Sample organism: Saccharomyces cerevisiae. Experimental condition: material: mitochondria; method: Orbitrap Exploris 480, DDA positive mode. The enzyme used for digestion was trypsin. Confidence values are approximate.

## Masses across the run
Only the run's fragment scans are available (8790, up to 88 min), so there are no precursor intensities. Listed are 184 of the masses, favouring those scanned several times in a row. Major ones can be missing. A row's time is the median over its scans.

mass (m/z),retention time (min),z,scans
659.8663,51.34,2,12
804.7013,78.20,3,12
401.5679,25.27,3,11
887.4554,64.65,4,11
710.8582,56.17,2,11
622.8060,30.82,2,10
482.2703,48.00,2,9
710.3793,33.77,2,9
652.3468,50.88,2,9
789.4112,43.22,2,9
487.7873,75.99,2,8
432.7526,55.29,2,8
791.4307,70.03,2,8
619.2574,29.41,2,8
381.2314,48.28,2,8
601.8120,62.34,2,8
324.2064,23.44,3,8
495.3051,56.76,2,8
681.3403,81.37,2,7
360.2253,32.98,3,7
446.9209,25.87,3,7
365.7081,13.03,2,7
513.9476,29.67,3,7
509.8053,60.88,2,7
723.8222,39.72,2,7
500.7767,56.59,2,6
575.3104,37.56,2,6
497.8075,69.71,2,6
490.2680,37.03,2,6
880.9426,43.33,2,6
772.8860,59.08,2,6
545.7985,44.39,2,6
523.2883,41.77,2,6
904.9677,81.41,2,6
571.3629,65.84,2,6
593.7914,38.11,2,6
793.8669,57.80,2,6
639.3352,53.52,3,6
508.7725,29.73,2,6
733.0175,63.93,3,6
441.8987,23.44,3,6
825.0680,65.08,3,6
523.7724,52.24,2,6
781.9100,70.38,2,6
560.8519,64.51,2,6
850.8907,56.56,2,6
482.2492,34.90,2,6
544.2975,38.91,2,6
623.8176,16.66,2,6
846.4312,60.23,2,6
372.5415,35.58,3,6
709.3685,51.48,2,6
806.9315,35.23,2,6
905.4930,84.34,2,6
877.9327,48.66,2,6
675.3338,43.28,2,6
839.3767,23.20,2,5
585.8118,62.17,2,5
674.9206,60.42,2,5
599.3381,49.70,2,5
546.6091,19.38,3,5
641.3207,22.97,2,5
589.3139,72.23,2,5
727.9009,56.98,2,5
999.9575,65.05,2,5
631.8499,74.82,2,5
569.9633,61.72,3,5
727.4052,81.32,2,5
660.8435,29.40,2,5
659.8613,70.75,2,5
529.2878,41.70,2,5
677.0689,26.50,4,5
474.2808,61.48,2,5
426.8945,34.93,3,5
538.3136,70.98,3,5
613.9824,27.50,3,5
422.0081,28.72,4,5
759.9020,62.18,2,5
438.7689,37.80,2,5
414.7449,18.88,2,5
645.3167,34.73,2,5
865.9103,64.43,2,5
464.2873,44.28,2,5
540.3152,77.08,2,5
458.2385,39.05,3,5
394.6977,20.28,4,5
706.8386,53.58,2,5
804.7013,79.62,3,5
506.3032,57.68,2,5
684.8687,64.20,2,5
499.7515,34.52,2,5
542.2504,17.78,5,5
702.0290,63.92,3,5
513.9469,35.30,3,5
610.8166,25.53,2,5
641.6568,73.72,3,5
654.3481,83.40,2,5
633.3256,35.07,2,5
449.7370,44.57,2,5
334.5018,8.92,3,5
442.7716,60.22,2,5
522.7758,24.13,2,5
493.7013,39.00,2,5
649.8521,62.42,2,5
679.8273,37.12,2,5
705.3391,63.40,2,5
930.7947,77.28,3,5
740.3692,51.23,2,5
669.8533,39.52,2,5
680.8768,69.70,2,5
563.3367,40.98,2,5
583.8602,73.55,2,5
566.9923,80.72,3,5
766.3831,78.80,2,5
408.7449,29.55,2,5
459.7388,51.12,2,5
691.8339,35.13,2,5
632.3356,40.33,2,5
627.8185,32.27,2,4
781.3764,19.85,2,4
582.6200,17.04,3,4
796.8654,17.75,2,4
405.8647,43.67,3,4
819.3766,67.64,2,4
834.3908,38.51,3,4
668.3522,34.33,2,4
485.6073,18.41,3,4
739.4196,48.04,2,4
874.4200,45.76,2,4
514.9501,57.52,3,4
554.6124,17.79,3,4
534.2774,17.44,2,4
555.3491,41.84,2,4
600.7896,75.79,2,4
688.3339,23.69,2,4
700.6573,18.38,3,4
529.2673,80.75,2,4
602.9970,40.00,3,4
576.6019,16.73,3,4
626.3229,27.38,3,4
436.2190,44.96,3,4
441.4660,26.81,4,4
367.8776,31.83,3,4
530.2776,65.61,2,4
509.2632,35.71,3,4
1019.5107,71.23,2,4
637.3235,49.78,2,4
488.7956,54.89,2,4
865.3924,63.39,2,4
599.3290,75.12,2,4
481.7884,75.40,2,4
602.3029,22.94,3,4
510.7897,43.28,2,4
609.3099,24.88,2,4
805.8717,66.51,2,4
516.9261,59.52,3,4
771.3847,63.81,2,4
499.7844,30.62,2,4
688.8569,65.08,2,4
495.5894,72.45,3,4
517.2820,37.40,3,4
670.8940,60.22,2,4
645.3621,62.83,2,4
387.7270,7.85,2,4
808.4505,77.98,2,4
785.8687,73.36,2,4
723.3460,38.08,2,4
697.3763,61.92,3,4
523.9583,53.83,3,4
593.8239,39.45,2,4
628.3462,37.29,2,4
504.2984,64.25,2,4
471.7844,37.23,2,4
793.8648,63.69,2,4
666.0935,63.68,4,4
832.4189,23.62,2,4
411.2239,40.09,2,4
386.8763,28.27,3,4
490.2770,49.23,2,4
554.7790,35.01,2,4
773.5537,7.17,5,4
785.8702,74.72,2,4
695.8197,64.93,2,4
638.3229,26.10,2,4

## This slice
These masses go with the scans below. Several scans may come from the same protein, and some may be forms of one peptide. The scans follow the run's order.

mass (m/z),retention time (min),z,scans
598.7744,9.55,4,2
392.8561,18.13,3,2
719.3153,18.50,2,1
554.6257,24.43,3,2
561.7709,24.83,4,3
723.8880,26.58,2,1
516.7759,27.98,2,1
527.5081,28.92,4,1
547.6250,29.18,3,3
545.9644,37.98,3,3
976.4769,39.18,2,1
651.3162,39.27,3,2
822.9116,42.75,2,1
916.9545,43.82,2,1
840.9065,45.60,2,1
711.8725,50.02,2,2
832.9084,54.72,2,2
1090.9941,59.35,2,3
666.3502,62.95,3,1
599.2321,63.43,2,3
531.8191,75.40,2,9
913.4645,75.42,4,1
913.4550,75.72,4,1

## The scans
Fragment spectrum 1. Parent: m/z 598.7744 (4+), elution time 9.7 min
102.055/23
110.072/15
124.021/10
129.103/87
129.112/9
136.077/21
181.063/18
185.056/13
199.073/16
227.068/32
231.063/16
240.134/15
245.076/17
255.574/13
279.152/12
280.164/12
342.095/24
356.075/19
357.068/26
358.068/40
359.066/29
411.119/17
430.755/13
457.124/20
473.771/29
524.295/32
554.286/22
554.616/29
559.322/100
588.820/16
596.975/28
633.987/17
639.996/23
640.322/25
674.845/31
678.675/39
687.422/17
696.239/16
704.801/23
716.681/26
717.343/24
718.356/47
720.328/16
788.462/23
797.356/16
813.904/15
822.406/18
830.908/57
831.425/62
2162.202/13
Possible peptides:
#1 EDDDEKPQSGDETSATKPLSSR (very high, 99%)
Protein: Glutathione transferase 3 (GTT3, P39996)
Assignments: y5 559.322; y16^2 830.908; y14^2 718.356; b2-18 227.068; y10^2 524.295; y13^2 674.845; y9^2 473.771; y16^3 M+1 554.616; y17^3 596.975; y20^3 716.681; b3-18 342.095; a1 102.055; y18^3 639.996; y7 788.462; y16^3 554.286; b4-18 457.124; y16-17^2 822.406; b2 245.076; y6 687.422; y11^2 588.820; int. DD 231.063; y5^2 280.164

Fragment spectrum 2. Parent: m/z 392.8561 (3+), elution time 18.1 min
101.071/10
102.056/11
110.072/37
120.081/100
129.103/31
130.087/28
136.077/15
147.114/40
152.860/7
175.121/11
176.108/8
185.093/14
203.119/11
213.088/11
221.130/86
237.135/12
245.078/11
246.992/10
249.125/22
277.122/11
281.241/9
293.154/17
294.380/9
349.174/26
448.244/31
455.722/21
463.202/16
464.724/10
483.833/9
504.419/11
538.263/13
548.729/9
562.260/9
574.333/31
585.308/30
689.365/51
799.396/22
Possible peptides:
#1 TFEDVHVSDK (very high, 99%)
Protein: Succinate dehydrogenase [ubiquinone] flavoprotein subunit 2, mitochondrial (YJL045W, P47052)
Assignments: imm(F) 120.081; a2 221.130; y1 147.114; imm(H) 110.072; y1-18 129.103; y4 448.244; y5 585.308; y1-17 130.087; y3 349.174; b2 249.125; y7 799.396; y8-18^2 455.722; y5^2 293.154; y9^2 538.263; int. VH 237.135; int. ED 245.078; imm(E) 102.056; int. FE 277.122; y8^2 464.724

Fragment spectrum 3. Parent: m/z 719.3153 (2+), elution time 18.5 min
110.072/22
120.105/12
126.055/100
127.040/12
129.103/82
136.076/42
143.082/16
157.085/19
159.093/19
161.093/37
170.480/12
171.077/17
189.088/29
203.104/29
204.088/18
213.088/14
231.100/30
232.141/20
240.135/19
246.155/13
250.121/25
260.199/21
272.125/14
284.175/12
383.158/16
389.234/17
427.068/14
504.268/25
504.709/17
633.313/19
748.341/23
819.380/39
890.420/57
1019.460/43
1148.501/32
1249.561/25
Possible peptides:
#1 TSTEEAADEDEKI (very high, 99%)
Protein: Acetolactate synthase small subunit, mitochondrial (ILV6, P25605)
Assignments: y8 890.420; y9 1019.460; y7 819.380; a2 161.093; y10 1148.501; int. TE 231.100; b2 189.088; int. TE-28 203.104; y11 1249.561; y4 504.268; y6 748.341; y2 260.199; y5 633.313; b2-18 171.077; int. AA 143.082; b3-18 272.125; int. TE-18 213.088

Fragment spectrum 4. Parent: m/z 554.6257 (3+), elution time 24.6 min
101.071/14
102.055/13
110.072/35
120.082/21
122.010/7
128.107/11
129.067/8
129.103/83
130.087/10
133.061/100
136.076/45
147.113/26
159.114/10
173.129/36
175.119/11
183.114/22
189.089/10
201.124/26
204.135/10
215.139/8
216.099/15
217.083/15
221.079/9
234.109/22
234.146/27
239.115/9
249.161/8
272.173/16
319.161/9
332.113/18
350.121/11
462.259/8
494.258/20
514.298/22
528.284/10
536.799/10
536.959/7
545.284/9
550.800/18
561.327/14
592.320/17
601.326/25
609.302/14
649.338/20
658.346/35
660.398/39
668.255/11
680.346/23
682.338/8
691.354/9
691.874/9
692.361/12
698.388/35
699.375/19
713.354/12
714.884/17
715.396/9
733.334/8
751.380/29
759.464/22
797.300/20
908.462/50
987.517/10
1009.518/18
Possible peptides:
#1 LKHEHLNDITNLTN (high, 90%)
Protein: Acetolactate synthase small subunit, mitochondrial (ILV6, P25605)
Assignments: y1 133.061; b11^2 658.346; imm(H) 110.072; b10^2 601.326; y2 234.109; b8^2 494.258; b11-18^2 649.338; b9^2 550.800; b10-18^2 592.320; b12^2 714.884; y2-17 217.083; y2-18 216.099; imm(E) 102.055; b8 987.517

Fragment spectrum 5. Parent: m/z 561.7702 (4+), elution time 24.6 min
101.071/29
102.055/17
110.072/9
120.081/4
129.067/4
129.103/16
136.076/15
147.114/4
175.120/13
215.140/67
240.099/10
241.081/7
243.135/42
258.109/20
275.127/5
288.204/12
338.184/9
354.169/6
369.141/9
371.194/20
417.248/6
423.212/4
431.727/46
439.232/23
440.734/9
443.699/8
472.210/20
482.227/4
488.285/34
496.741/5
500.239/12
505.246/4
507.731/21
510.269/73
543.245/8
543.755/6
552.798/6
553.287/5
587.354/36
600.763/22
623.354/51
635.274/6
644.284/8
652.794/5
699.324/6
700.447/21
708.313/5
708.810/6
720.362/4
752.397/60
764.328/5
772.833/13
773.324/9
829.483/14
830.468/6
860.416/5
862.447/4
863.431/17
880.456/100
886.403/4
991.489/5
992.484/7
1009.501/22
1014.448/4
Possible peptides:
#1 HHHTSTNAGAADSQELVAEIR (high, 90%)
Protein: Acetolactate synthase small subunit, mitochondrial (ILV6, P25605)
Assignments: y5 587.354; y4 488.285; imm(Q) 101.071; b12^2 600.763; b10^2 507.731; y6 700.447; b9^2 472.210; int. QEL 371.194; int. AAD 258.109; imm(E) 102.055; y7 829.483; b15^2 772.833; y1 175.120; y2 288.204; imm(H) 110.072; b13^2 644.284; b8^2 443.699; b11^2 543.245; y3 417.248; b13-18^2 635.274; b14^2 M+1 708.810; b2 275.127; b14^2 708.313; b15-17^2 764.328; b10 1014.448; b8 886.403

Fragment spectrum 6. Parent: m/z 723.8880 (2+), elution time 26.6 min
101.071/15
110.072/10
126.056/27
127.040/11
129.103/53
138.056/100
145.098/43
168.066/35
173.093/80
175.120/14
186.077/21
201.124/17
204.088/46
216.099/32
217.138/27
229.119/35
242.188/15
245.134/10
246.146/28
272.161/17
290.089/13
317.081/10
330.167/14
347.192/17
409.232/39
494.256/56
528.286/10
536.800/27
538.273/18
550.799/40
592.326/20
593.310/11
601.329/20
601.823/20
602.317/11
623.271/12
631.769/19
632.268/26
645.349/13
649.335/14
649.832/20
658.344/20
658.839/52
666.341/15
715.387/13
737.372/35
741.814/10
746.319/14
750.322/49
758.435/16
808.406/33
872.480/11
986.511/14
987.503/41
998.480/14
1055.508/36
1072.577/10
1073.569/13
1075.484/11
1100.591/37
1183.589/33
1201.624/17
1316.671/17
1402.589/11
Relative to scan 4, this peptide measures about 215.09 Da lighter. Recurring here: that scan's b8, b8^2, b9^2 and b11^2.
Possible peptides:
#1 LKHEHLNDITNL (very high, 99%)
Protein: Acetolactate synthase small subunit, mitochondrial (ILV6, P25605)
Assignments: b8^2 494.256; y11-17^2 658.839; b8 987.503; b9^2 550.799; b9 1100.591; y2-17 229.119; y2 246.146; b11-17^2 649.832; b11^2 658.344; y11-17 1316.671; y3 347.192; b6 758.435; b2 242.188; y3-17 330.167; b11-18^2 649.335; b5 645.349; b7 872.480; imm(H) 110.072

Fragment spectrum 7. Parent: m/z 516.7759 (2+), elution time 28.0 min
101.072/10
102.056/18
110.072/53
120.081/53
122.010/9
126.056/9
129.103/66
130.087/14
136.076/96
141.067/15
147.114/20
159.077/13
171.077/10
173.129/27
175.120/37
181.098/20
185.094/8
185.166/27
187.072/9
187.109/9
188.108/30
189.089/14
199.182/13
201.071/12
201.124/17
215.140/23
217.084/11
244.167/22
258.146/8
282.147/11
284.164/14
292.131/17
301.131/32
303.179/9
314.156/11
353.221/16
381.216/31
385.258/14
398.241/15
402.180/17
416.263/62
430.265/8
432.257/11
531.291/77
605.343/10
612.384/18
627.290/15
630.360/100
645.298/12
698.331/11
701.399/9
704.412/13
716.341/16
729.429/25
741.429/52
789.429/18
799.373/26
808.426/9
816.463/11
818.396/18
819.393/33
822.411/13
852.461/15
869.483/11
Possible peptides:
#1 YQELNPIR (very high, 99%)
Protein: Cargo-transport protein YPP1 (YPP1, P46951)
Assignments: imm(Y) 136.076; y6 741.429; y1 175.120; y5 612.384; imm(E) 102.056; b2 292.131; y7-17 852.461; y3 385.258; y7 869.483; imm(Q) 101.072
Probable second peptide in the scan: YHTVGSATVVDLQR (3+), giving b2 301.131; y2 303.179; b3 402.180; y3 416.263; y4 531.291; y5 630.360; b6 645.298; b7 716.341; y6 729.429

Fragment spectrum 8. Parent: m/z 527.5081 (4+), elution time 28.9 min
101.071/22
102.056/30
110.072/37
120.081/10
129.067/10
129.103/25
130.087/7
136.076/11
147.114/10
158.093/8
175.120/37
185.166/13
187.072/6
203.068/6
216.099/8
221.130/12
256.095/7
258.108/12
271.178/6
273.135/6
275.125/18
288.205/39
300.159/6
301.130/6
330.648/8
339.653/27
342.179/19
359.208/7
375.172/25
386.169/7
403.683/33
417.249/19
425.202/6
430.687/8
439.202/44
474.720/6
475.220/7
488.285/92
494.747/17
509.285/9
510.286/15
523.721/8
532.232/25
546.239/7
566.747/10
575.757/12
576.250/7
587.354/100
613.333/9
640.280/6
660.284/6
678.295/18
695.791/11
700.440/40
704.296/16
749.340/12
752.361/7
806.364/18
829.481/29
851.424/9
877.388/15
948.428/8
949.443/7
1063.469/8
Relative to scan 5, this peptide measures about 137.05 Da lighter. Recurring here: scan 5's b2, y1, y2, y3, y4, y5, y6 and y7. Shifted by that mass, divided by the ion's charge: that scan's b8 to 749.340 (b7 here), b8^2 to 375.172 (b7^2 here), b9^2 to 403.683 (b8^2 here), b10 to 877.388 (b9 here), b10^2 to 439.202 (b9^2 here).
Possible peptides:
#1 HHTSTNAGAADSQELVAEIR (very high, 99%)
Protein: Acetolactate synthase small subunit, mitochondrial (ILV6, P25605)
Assignments: y5 587.354; y4 488.285; b9^2 439.202; y6 700.440; y2 288.205; y1 175.120; imm(H) 110.072; b8^2 403.683; imm(E) 102.056; y7 829.481; b6^2 339.653; b7^2 375.172; b11^2 532.232; imm(Q) 101.071; y3 417.249; b6 678.295; b2 275.125; b8 806.364; b14^2 704.296; b9 877.388; int. QE 258.108; b12^2 575.757; b7 749.340; b14-17^2 695.791; b12-18^2 566.747; int. AG 129.067; int. TN 216.099; b9-17^2 430.687; b6-18^2 330.648; y1-17 158.093; b11-17^2 523.721; b10 948.428; b11 1063.469; b5-18 546.239; b10^2 M+1 475.220; int. VAE 300.159; y2-17 271.178; int. DS 203.068; b6-18 660.284; int. AD 187.072; b10^2 474.720

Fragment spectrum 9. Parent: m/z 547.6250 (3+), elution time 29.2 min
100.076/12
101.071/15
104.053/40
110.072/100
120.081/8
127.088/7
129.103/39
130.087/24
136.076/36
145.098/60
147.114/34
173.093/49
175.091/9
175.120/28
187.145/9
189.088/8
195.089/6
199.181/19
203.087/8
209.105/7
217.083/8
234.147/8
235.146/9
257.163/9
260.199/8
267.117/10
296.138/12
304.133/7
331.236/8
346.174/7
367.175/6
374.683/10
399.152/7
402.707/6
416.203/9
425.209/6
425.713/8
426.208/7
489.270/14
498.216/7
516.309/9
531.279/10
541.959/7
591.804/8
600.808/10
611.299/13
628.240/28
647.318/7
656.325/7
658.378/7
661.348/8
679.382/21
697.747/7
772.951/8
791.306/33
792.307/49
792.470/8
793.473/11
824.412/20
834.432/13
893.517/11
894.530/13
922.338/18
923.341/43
Possible peptides:
#1 TGHAMLHTLYGQALK (very high, 99%)
Protein: Succinate dehydrogenase [ubiquinone] flavoprotein subunit 2, mitochondrial (YJL045W, P47052)
Assignments: imm(H) 110.072; imm(M) 104.053; y1-18 129.103; imm(Y) 136.076; y1 147.114; y1-17 130.087; y6 679.382; imm(Q) 101.071; b6 611.299; b3 296.138; y8 893.517; b7^2 374.683; b8-18^2 416.203; y2 260.199; y3 331.236; y7 792.470; b5 498.216; b4 367.175; b8^2 425.209

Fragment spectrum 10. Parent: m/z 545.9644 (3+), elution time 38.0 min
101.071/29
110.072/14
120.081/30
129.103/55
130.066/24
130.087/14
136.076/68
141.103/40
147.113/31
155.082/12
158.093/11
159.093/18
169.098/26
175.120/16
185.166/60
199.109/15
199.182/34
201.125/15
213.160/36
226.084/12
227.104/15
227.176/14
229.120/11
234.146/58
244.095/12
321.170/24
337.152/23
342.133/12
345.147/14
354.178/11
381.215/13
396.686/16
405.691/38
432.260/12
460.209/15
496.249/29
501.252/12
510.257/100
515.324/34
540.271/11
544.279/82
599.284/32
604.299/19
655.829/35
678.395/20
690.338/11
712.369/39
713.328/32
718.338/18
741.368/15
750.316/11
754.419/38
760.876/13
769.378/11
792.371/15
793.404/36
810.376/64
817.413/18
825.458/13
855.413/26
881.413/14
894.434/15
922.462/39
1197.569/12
Possible peptides:
#1 VLLIDQVNHGDSAVR (very high, 99%)
Protein: Peroxisomal membrane protein LPX1 (LPX1, Q12405)
Assignments: a2 185.166; y13^2 712.369; b2 213.160; y12^2 655.829; y11^2 599.284; imm(Q) 101.071; y8 855.413; y6 604.299; y1 175.120; y7 741.368; imm(H) 110.072; y11 1197.569; y4 432.260; y1-17 158.093

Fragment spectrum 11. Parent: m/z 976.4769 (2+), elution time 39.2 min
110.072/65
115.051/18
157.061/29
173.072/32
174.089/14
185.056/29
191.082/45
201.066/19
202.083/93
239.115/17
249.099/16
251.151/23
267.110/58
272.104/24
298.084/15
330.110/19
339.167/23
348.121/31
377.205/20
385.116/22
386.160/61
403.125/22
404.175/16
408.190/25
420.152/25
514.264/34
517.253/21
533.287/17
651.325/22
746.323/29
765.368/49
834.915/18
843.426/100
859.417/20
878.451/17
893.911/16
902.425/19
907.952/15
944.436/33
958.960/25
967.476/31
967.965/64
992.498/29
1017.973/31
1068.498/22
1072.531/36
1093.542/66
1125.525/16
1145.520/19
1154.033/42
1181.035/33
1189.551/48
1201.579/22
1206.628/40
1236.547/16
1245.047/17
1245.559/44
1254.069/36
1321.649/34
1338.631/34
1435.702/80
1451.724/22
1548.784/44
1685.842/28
Possible peptides:
#1 HEHLNDITNLTNNFGGR (very high, 99%)
Protein: Acetolactate synthase small subunit, mitochondrial (ILV6, P25605)
Assignments: y15^2 843.426; y13 1435.702; y10 1093.542; imm(H) 110.072; prec-17^2 967.965; b3-18 386.160; b2 267.110; y7 765.368; y14 1548.784; y11 1206.628; y12 1321.649; prec-18^2 967.476; b6 746.323; y9 992.498; y15 1685.842; int. HL 251.151; b4 517.253; b7 859.417; y15-17^2 834.915; int. GG 115.051; a2 239.115; y8 878.451; b2-18 249.099; y16^2 907.952

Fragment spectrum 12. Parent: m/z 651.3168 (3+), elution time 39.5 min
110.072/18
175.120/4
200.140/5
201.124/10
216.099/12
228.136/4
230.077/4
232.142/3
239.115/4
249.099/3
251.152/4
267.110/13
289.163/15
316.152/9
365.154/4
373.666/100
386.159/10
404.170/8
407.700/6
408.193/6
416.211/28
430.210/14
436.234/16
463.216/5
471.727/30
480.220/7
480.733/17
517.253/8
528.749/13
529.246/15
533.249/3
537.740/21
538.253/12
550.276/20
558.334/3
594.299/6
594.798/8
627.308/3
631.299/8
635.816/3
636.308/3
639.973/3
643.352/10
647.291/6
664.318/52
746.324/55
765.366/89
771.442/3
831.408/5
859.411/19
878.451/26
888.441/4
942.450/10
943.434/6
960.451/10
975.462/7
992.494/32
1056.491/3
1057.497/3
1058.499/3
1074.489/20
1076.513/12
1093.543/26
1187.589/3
The same neutral mass as scan 11, at another charge and at about the same time. The peaks in common include scan 11's b2, b4, b6, b7, y7, y8, y9 and y10.
Possible peptides:
#1 HEHLNDITNLTNNFGGR (very high, 99%)
Protein: Acetolactate synthase small subunit, mitochondrial (ILV6, P25605)
Assignments: b6^2 373.666; y7 765.366; b6 746.324; y6 664.318; y9 992.494; b8-18^2 471.727; y10 1093.543; y8 878.451; y5 550.276; b7 859.411; imm(H) 110.072; b8^2 480.733; y4 436.234; y3 289.163; b9-17^2 529.246; b7^2 430.210; b9-18^2 528.749; b2 267.110; y10-17 1076.513; int. TN 216.099; b3-18 386.159; b8-18 942.450; b8 960.451; b5^2 316.152; b4 517.253; b5 631.299; b3 404.170; b10^2 M+1 594.798; int. HLND 480.220; y9-17 975.462; b8-17 943.434; b10^2 594.299; y6-17 647.291; int. LN-28 200.140; int. HL 251.152; y1 175.120; a2 239.115; int. LN 228.136; b6-17^2 365.154; int. ND 230.077; b10 1187.589; b9-18 M+2 1058.499; b11-17^2 636.308; y2 232.142; b11-18^2 635.816; b9-18 M+1 1057.497; b9-18 1056.491; y5-17 533.249; b2-18 249.099

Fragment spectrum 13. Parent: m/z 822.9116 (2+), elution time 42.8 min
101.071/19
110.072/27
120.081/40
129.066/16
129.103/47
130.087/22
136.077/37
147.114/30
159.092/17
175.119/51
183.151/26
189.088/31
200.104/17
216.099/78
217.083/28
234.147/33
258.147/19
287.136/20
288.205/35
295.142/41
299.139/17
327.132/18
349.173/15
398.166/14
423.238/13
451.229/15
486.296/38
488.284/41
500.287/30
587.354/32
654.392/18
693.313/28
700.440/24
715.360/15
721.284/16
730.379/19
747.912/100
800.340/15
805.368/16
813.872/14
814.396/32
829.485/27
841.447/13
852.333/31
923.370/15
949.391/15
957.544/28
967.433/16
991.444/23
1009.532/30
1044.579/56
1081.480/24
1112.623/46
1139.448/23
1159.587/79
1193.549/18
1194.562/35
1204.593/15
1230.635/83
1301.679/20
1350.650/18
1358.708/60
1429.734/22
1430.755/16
Against scan 8, this peptide measures about 462.19 Da lighter. Recurring here: that scan's y1, y2, y4, y5, y6 and y7. Moved by the same mass: scan 8's b6 to 216.099 (b2 here).
Possible peptides:
#1 TNAGAADSQELVAEIR (very high, 99%)
Protein: Acetolactate synthase small subunit, mitochondrial (ILV6, P25605)
Assignments: y11 1230.635; y10 1159.587; b2 216.099; y13 1358.708; y9 1044.579; y1 175.119; y4 488.284; y2 288.205; y5 587.354; prec-17^2 814.396; y8 957.544; y7 829.485; y6 700.440; y14 1429.734; b3 287.136; y12 1301.679; imm(Q) 101.071; b4-17 327.132; int. AGA 200.104; b5-17 398.166

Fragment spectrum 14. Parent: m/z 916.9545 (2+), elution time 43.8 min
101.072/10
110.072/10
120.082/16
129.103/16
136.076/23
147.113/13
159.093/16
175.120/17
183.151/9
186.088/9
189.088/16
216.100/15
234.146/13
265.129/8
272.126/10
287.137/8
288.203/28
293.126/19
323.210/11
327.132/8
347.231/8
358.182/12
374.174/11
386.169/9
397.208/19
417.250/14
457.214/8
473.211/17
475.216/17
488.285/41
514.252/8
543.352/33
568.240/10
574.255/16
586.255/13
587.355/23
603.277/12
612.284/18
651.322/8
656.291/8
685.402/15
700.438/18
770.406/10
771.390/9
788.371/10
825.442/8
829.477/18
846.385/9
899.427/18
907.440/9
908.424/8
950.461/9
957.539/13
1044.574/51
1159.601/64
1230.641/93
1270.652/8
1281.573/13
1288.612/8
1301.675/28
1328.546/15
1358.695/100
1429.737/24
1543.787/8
Relative to scan 13, this peptide measures about 188.09 Da heavier. The peaks in common include scan 13's y7, y8, y9, y10, y11, y12, y13 and y14. Moved by the same mass: that scan's b3 to 475.216 (b5 here).
Possible peptides:
#1 TSTNAGAADSQELVAEIR (very high, 99%)
Protein: Acetolactate synthase small subunit, mitochondrial (ILV6, P25605)
Assignments: y13 1358.695; y11 1230.641; y10 1159.601; y9 1044.574; y4 488.285; y12 1301.675; y2 288.203; y14 1429.737; y5 587.355; y7 829.477; y6 700.438; b5 475.216; y1 175.120; b2 189.088; int. TN 216.100; y3 417.250; y8 957.539; b7-17 586.255; b7 603.277; b3-18 272.126; imm(Q) 101.072; b4-18 386.169; int. NA 186.088; y15 1543.787; int. TNA 287.137

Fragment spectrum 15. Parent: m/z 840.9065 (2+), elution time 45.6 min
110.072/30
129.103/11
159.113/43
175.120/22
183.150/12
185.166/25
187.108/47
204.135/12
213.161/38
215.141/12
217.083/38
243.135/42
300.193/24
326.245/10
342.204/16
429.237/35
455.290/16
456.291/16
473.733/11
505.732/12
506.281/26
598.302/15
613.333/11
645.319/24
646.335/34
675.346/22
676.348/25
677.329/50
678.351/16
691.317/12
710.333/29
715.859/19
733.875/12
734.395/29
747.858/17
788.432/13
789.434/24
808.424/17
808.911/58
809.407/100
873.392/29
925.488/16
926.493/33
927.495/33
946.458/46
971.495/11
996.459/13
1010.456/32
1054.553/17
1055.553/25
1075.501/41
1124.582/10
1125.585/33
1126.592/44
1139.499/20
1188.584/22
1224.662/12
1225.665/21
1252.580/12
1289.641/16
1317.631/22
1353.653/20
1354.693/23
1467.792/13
Possible peptides:
#1 SVIELEHYGM(+15.99)PFSR (very high, 99%)
Protein: Succinate dehydrogenase [ubiquinone] flavoprotein subunit 2, mitochondrial (YJL045W, P47052)
Assignments: prec-64^2 M+1 809.407; prec-64^2 808.911; b2 187.108; y8-64 946.458; a2 159.113; y9-64 1075.501; b4 429.237; y6-64 646.335; y8 1010.456; imm(H) 110.072; y7 873.392; y6 710.333; b3 300.193; y1 175.120; y10-64 1188.584; y11-64 1317.631; y9 1139.499; y12-64^2 715.859; b7 808.424; y12^2 747.858; int. VIEL 455.290; int. VIE 342.204; y8^2 505.732; y11^2 691.317; y10 1252.580; y8-64^2 473.733; b8 971.495

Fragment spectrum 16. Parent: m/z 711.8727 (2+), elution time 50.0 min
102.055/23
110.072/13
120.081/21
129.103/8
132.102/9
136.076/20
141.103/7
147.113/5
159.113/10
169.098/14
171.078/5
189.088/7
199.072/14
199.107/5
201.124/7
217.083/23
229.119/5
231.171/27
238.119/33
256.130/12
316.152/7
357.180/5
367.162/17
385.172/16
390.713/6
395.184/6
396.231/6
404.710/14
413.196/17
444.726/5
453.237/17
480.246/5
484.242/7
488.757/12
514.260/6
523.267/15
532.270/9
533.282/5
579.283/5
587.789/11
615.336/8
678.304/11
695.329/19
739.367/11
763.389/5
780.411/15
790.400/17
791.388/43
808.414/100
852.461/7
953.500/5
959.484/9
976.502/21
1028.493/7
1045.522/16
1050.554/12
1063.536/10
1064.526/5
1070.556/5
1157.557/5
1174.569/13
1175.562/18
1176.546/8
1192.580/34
Possible peptides:
#1 QFHPANLPASEVL (very high, 99%)
Protein: Acetolactate synthase small subunit, mitochondrial (ILV6, P25605)
Assignments: b7 808.414; b7-17 791.388; b11 1192.580; int. PAS-18 238.119; y2 231.171; imm(E) 102.055; int. SE 217.083; b9 976.502; imm(F) 120.081; b6 695.329; b11-17 1175.562; b7-18 790.400; b8^2 453.237; b3 413.196; int. PASE 385.172; b10-18 1045.522; b10-18^2 523.267; b7^2 404.710; int. SE-18 199.072; int. PA 169.098; imm(H) 110.072; b11-18 1174.569; int. PAS 256.130; b9^2 488.757; b11-18^2 587.789; b6-17 678.304; b10 1063.536; y1 132.102; b10^2 532.270; b9-17 959.484; y6 615.336; int. SEV 316.152; int. PA-28 141.103; int. PASEV 484.242; int. SE-28 189.088; int. EV-28 201.124; b3-18 395.184; b9-17^2 480.246; int. EV 229.119; b8-17^2 444.726

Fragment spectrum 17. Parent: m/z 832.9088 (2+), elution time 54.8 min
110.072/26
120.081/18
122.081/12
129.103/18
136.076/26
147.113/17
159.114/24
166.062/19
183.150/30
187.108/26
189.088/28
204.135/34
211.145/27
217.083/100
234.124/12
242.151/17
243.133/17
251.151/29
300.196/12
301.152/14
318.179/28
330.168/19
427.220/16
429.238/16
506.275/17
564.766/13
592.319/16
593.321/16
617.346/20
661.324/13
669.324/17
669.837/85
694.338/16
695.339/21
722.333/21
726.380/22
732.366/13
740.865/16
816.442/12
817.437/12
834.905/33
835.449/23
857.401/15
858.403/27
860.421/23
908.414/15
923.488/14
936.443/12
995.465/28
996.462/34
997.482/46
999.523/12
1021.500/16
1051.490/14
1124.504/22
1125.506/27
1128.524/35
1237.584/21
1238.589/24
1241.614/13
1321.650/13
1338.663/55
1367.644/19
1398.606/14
Against scan 15, this peptide measures about 16.00 Da lighter. Shared peaks include that scan's b2, b3 and b4. Shifted by that mass: that scan's y6 to 694.338, y7 to 857.401.
Possible peptides:
#1 SVIELEHYGMPFSR (high, 90%)
Protein: Succinate dehydrogenase [ubiquinone] flavoprotein subunit 2, mitochondrial (YJL045W, P47052)
Assignments: imm(Y) 136.076; imm(H) 110.072; b2 187.108; a2 159.114; b11-18 1238.589; imm(F) 120.081; y4 506.275; y6 694.338; b4 429.238; y7 857.401; b3 300.196

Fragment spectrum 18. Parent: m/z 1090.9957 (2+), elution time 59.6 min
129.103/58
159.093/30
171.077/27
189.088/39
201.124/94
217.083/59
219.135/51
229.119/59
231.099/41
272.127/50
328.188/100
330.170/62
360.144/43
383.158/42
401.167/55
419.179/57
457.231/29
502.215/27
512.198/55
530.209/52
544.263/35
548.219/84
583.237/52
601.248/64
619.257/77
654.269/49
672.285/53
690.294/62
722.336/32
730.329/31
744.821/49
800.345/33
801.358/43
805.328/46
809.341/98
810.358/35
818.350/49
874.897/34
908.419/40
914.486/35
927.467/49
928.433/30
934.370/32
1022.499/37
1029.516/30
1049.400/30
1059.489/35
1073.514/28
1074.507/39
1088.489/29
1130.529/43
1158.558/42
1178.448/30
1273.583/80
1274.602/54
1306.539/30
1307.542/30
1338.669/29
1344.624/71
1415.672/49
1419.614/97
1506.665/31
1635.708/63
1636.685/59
Possible peptides:
#1 TSTEEAADEDEKISEIVDIS (very high, 99%)
Protein: Acetolactate synthase small subunit, mitochondrial (ILV6, P25605)
Assignments: int. IVD 328.188; b15-18^2 809.341; b13 1419.614; y2-18 201.124; b5 548.219; b6 619.257; b6-18 601.248; b15 1635.708; int. ISE 330.170; b7 690.294; int. SE 217.083; int. DI 229.119; b4 419.179; b4-18 401.167; b7-18 672.285; b5-18 530.209; y2 219.135; b3-18 272.127; b15^2 818.350; b14-18^2 744.821; b8 805.328; int. TEE 360.144; int. TE 231.099; b2 189.088; b16^2 874.897; b9 934.370; b14 1506.665; b12 M+1 1307.542; b10 1049.400; b12 1306.539; b11 1178.448; int. EIVD 457.231; int. EDEK 502.215; b2-18 171.077

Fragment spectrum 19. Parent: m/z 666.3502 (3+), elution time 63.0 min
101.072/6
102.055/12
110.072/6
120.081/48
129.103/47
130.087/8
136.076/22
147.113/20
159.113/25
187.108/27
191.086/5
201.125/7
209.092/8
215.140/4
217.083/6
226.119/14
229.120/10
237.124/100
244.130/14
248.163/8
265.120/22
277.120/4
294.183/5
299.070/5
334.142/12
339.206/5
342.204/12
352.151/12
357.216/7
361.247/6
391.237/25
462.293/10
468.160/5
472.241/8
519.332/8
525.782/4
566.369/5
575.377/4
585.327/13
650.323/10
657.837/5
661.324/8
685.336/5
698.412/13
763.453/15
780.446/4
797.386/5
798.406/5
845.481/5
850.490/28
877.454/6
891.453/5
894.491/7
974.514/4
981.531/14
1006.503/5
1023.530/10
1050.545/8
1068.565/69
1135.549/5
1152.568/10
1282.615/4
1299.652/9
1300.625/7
Possible peptides:
#1 DKIDLLFEENNFKPFK (very high, 99%)
Protein: Rotenone-insensitive NADH-ubiquinone oxidoreductase, mitochondrial (NDI1, P32340)
Assignments: imm(F) 120.081; y1-18 129.103; y3 391.237; y1 147.113; b2-18 226.119; b2 244.130; b6 698.412; b5 585.327; imm(E) 102.055; int. IDL 342.204; y9 1152.568; y8 1023.530; y10^2 650.323; y10 1299.652; y1-17 130.087; b4 472.241; y4 519.332; b3 357.216; y7 894.491; y14^2 877.454; y8-17 1006.503; b3-18 339.206; y2 294.183; b7 845.481; y9-17 1135.549; y6 780.446; y10-17 1282.615; b8 974.514

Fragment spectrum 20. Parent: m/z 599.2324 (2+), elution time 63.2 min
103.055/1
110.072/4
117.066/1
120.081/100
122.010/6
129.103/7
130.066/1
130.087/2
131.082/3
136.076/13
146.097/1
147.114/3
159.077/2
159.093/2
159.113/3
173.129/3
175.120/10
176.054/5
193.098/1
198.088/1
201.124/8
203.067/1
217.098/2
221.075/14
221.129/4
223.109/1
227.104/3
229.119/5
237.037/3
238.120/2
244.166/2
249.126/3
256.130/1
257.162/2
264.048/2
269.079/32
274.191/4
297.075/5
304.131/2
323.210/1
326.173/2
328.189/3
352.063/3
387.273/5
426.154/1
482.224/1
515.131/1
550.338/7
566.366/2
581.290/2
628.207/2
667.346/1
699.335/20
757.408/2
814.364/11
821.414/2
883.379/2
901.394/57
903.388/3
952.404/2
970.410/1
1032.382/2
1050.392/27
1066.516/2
Possible peptides:
#1 FC(+45.99)SDC(+45.99)YLVR (very high, 99%)
Protein: Large ribosomal subunit protein bL36m (RTC6, O14464)
Assignments: imm(F) 120.081; y7 901.394; a2 269.079; y8 1050.392; y5 699.335; imm(Y) 136.076; y6 814.364; y1 175.120; y4 550.338; b2 297.075; y3 387.273; y2 274.191; int. C(+45.99)S 237.037; int. C(+45.99)SD 352.063; y8-18 1032.382; y7-18 883.379; y2-17 257.162; int. SD 203.067; int. SDC(+45.99)Y 515.131; int. C(+45.99)YL 426.154

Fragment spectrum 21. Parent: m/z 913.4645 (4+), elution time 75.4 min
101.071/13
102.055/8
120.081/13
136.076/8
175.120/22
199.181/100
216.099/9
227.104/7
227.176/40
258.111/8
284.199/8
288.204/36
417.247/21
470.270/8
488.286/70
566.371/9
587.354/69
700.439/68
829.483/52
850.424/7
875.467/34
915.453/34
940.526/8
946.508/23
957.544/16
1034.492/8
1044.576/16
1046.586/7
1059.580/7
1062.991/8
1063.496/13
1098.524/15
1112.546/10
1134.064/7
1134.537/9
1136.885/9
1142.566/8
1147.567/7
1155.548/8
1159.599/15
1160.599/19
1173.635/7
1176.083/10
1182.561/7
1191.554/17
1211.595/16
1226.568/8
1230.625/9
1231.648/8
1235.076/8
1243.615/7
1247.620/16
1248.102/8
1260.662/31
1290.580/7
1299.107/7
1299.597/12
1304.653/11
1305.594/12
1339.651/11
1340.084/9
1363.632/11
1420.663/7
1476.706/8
Relative to scan 5, the neutral mass is about 1406.78 Da heavier. Recurring here: that scan's y1, y2, y3, y4, y5, y6 and y7.
Possible peptides:
#1 LLGTEYFEDLLLHHHTSTNAGAADSQELVAEIR (high, 90%)
Protein: Acetolactate synthase small subunit, mitochondrial (ILV6, P25605)
Assignments: a2 199.181; y4 488.286; y5 587.354; y6 700.439; y7 829.483; b2 227.176; y2 288.204; y1 175.120; y3 417.247; y10 M+1 1160.599; y8 957.544; y9 1044.576; y10 1159.599; imm(F) 120.081; imm(Q) 101.071; int. TN 216.099; int. QE 258.111; imm(Y) 136.076; imm(E) 102.055; y10-17 1142.566; y4-18 470.270; b3 284.199

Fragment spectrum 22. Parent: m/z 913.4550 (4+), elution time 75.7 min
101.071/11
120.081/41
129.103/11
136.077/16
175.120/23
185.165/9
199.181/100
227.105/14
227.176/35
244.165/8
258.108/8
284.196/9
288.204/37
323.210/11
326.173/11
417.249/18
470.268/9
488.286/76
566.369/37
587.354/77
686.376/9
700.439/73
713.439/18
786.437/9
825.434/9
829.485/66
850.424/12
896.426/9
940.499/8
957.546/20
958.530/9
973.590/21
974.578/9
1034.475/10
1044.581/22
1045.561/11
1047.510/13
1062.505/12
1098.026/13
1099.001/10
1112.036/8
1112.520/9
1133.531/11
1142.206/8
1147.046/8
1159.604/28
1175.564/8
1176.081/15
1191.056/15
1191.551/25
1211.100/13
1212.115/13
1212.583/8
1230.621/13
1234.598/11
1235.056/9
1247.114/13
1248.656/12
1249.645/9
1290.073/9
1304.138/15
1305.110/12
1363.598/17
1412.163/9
The same precursor as scan 21 and at about the same time. Recurring here: that scan's y3, y4, y5, y6, y7, y8, y9 and y10.
Possible peptides:
#1 LLGTEYFEDLLLHHHTSTNAGAADSQELVAEIR (high, 90%)
Protein: Acetolactate synthase small subunit, mitochondrial (ILV6, P25605)
Assignments: a2 199.181; y5 587.354; y4 488.286; y6 700.439; y7 829.485; imm(F) 120.081; y2 288.204; b2 227.176; y10 1159.604; y1 175.120; y9 1044.581; y8 957.546; y3 417.249; imm(Y) 136.077; b24^2 1304.138; b22^2 1211.100; y11 1230.621; imm(Q) 101.071; b3 284.196; y4-18 470.268; b21^2 1175.564; y8-17 940.499; y31^3 1142.206; int. QE 258.108

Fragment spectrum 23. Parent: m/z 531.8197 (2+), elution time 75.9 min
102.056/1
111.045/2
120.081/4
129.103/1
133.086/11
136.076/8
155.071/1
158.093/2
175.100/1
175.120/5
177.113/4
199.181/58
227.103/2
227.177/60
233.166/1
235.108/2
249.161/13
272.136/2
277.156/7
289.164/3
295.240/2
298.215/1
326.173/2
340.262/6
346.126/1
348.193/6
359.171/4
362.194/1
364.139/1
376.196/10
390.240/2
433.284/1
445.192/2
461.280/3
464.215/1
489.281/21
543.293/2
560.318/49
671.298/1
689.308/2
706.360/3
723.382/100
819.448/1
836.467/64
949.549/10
Possible peptides: no reliable match

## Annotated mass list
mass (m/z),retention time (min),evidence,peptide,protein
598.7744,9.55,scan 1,EDDDEKPQSGDETSATKPLSSR,GTT3
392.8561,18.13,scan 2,TFEDVHVSDK,YJL045W
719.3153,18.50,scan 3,TSTEEAADEDEKI,ILV6
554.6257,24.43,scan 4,LKHEHLNDITNLTN,ILV6
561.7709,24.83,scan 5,HHHTSTNAGAADSQELVAEIR,ILV6
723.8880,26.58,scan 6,LKHEHLNDITNL,ILV6
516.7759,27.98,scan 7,YQELNPIR,YPP1
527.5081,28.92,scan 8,HHTSTNAGAADSQELVAEIR,ILV6
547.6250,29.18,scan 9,TGHAMLHTLYGQALK,YJL045W
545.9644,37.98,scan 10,VLLIDQVNHGDSAVR,LPX1
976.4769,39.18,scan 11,HEHLNDITNLTNNFGGR,ILV6
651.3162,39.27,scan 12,HEHLNDITNLTNNFGGR,ILV6
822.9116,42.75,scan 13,TNAGAADSQELVAEIR,ILV6
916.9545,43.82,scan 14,TSTNAGAADSQELVAEIR,ILV6
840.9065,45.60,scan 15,SVIELEHYGM(+15.99)PFSR,YJL045W
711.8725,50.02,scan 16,QFHPANLPASEVL,ILV6
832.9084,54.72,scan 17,SVIELEHYGMPFSR,YJL045W
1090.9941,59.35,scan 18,TSTEEAADEDEKISEIVDIS,ILV6
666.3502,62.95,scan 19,DKIDLLFEENNFKPFK,NDI1
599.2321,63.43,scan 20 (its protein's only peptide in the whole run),FC(+45.99)SDC(+45.99)YLVR,RTC6 (rests on one peptide)
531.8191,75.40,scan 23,no label,-
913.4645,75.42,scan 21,LLGTEYFEDLLLHHHTSTNAGAADSQELVAEIR,ILV6
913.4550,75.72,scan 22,LLGTEYFEDLLLHHHTSTNAGAADSQELVAEIR,ILV6

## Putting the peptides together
- Scans 2, 9, 15 and 17: 3 peptides of Succinate dehydrogenase [ubiquinone] flavoprotein subunit 2, mitochondrial (YJL045W, P47052). These scans cover residues 134-147, 181-195 and 532-541 of its 634 residues.
- Scans 3, 4, 5, 6, 8, 11, 12, 13, 14, 16, 18, 21 and 22: 11 peptides of Acetolactate synthase small subunit, mitochondrial (ILV6, P25605). These scans cover residues 168-200, 203-215, 217-235 and 285-304 of its 309 residues.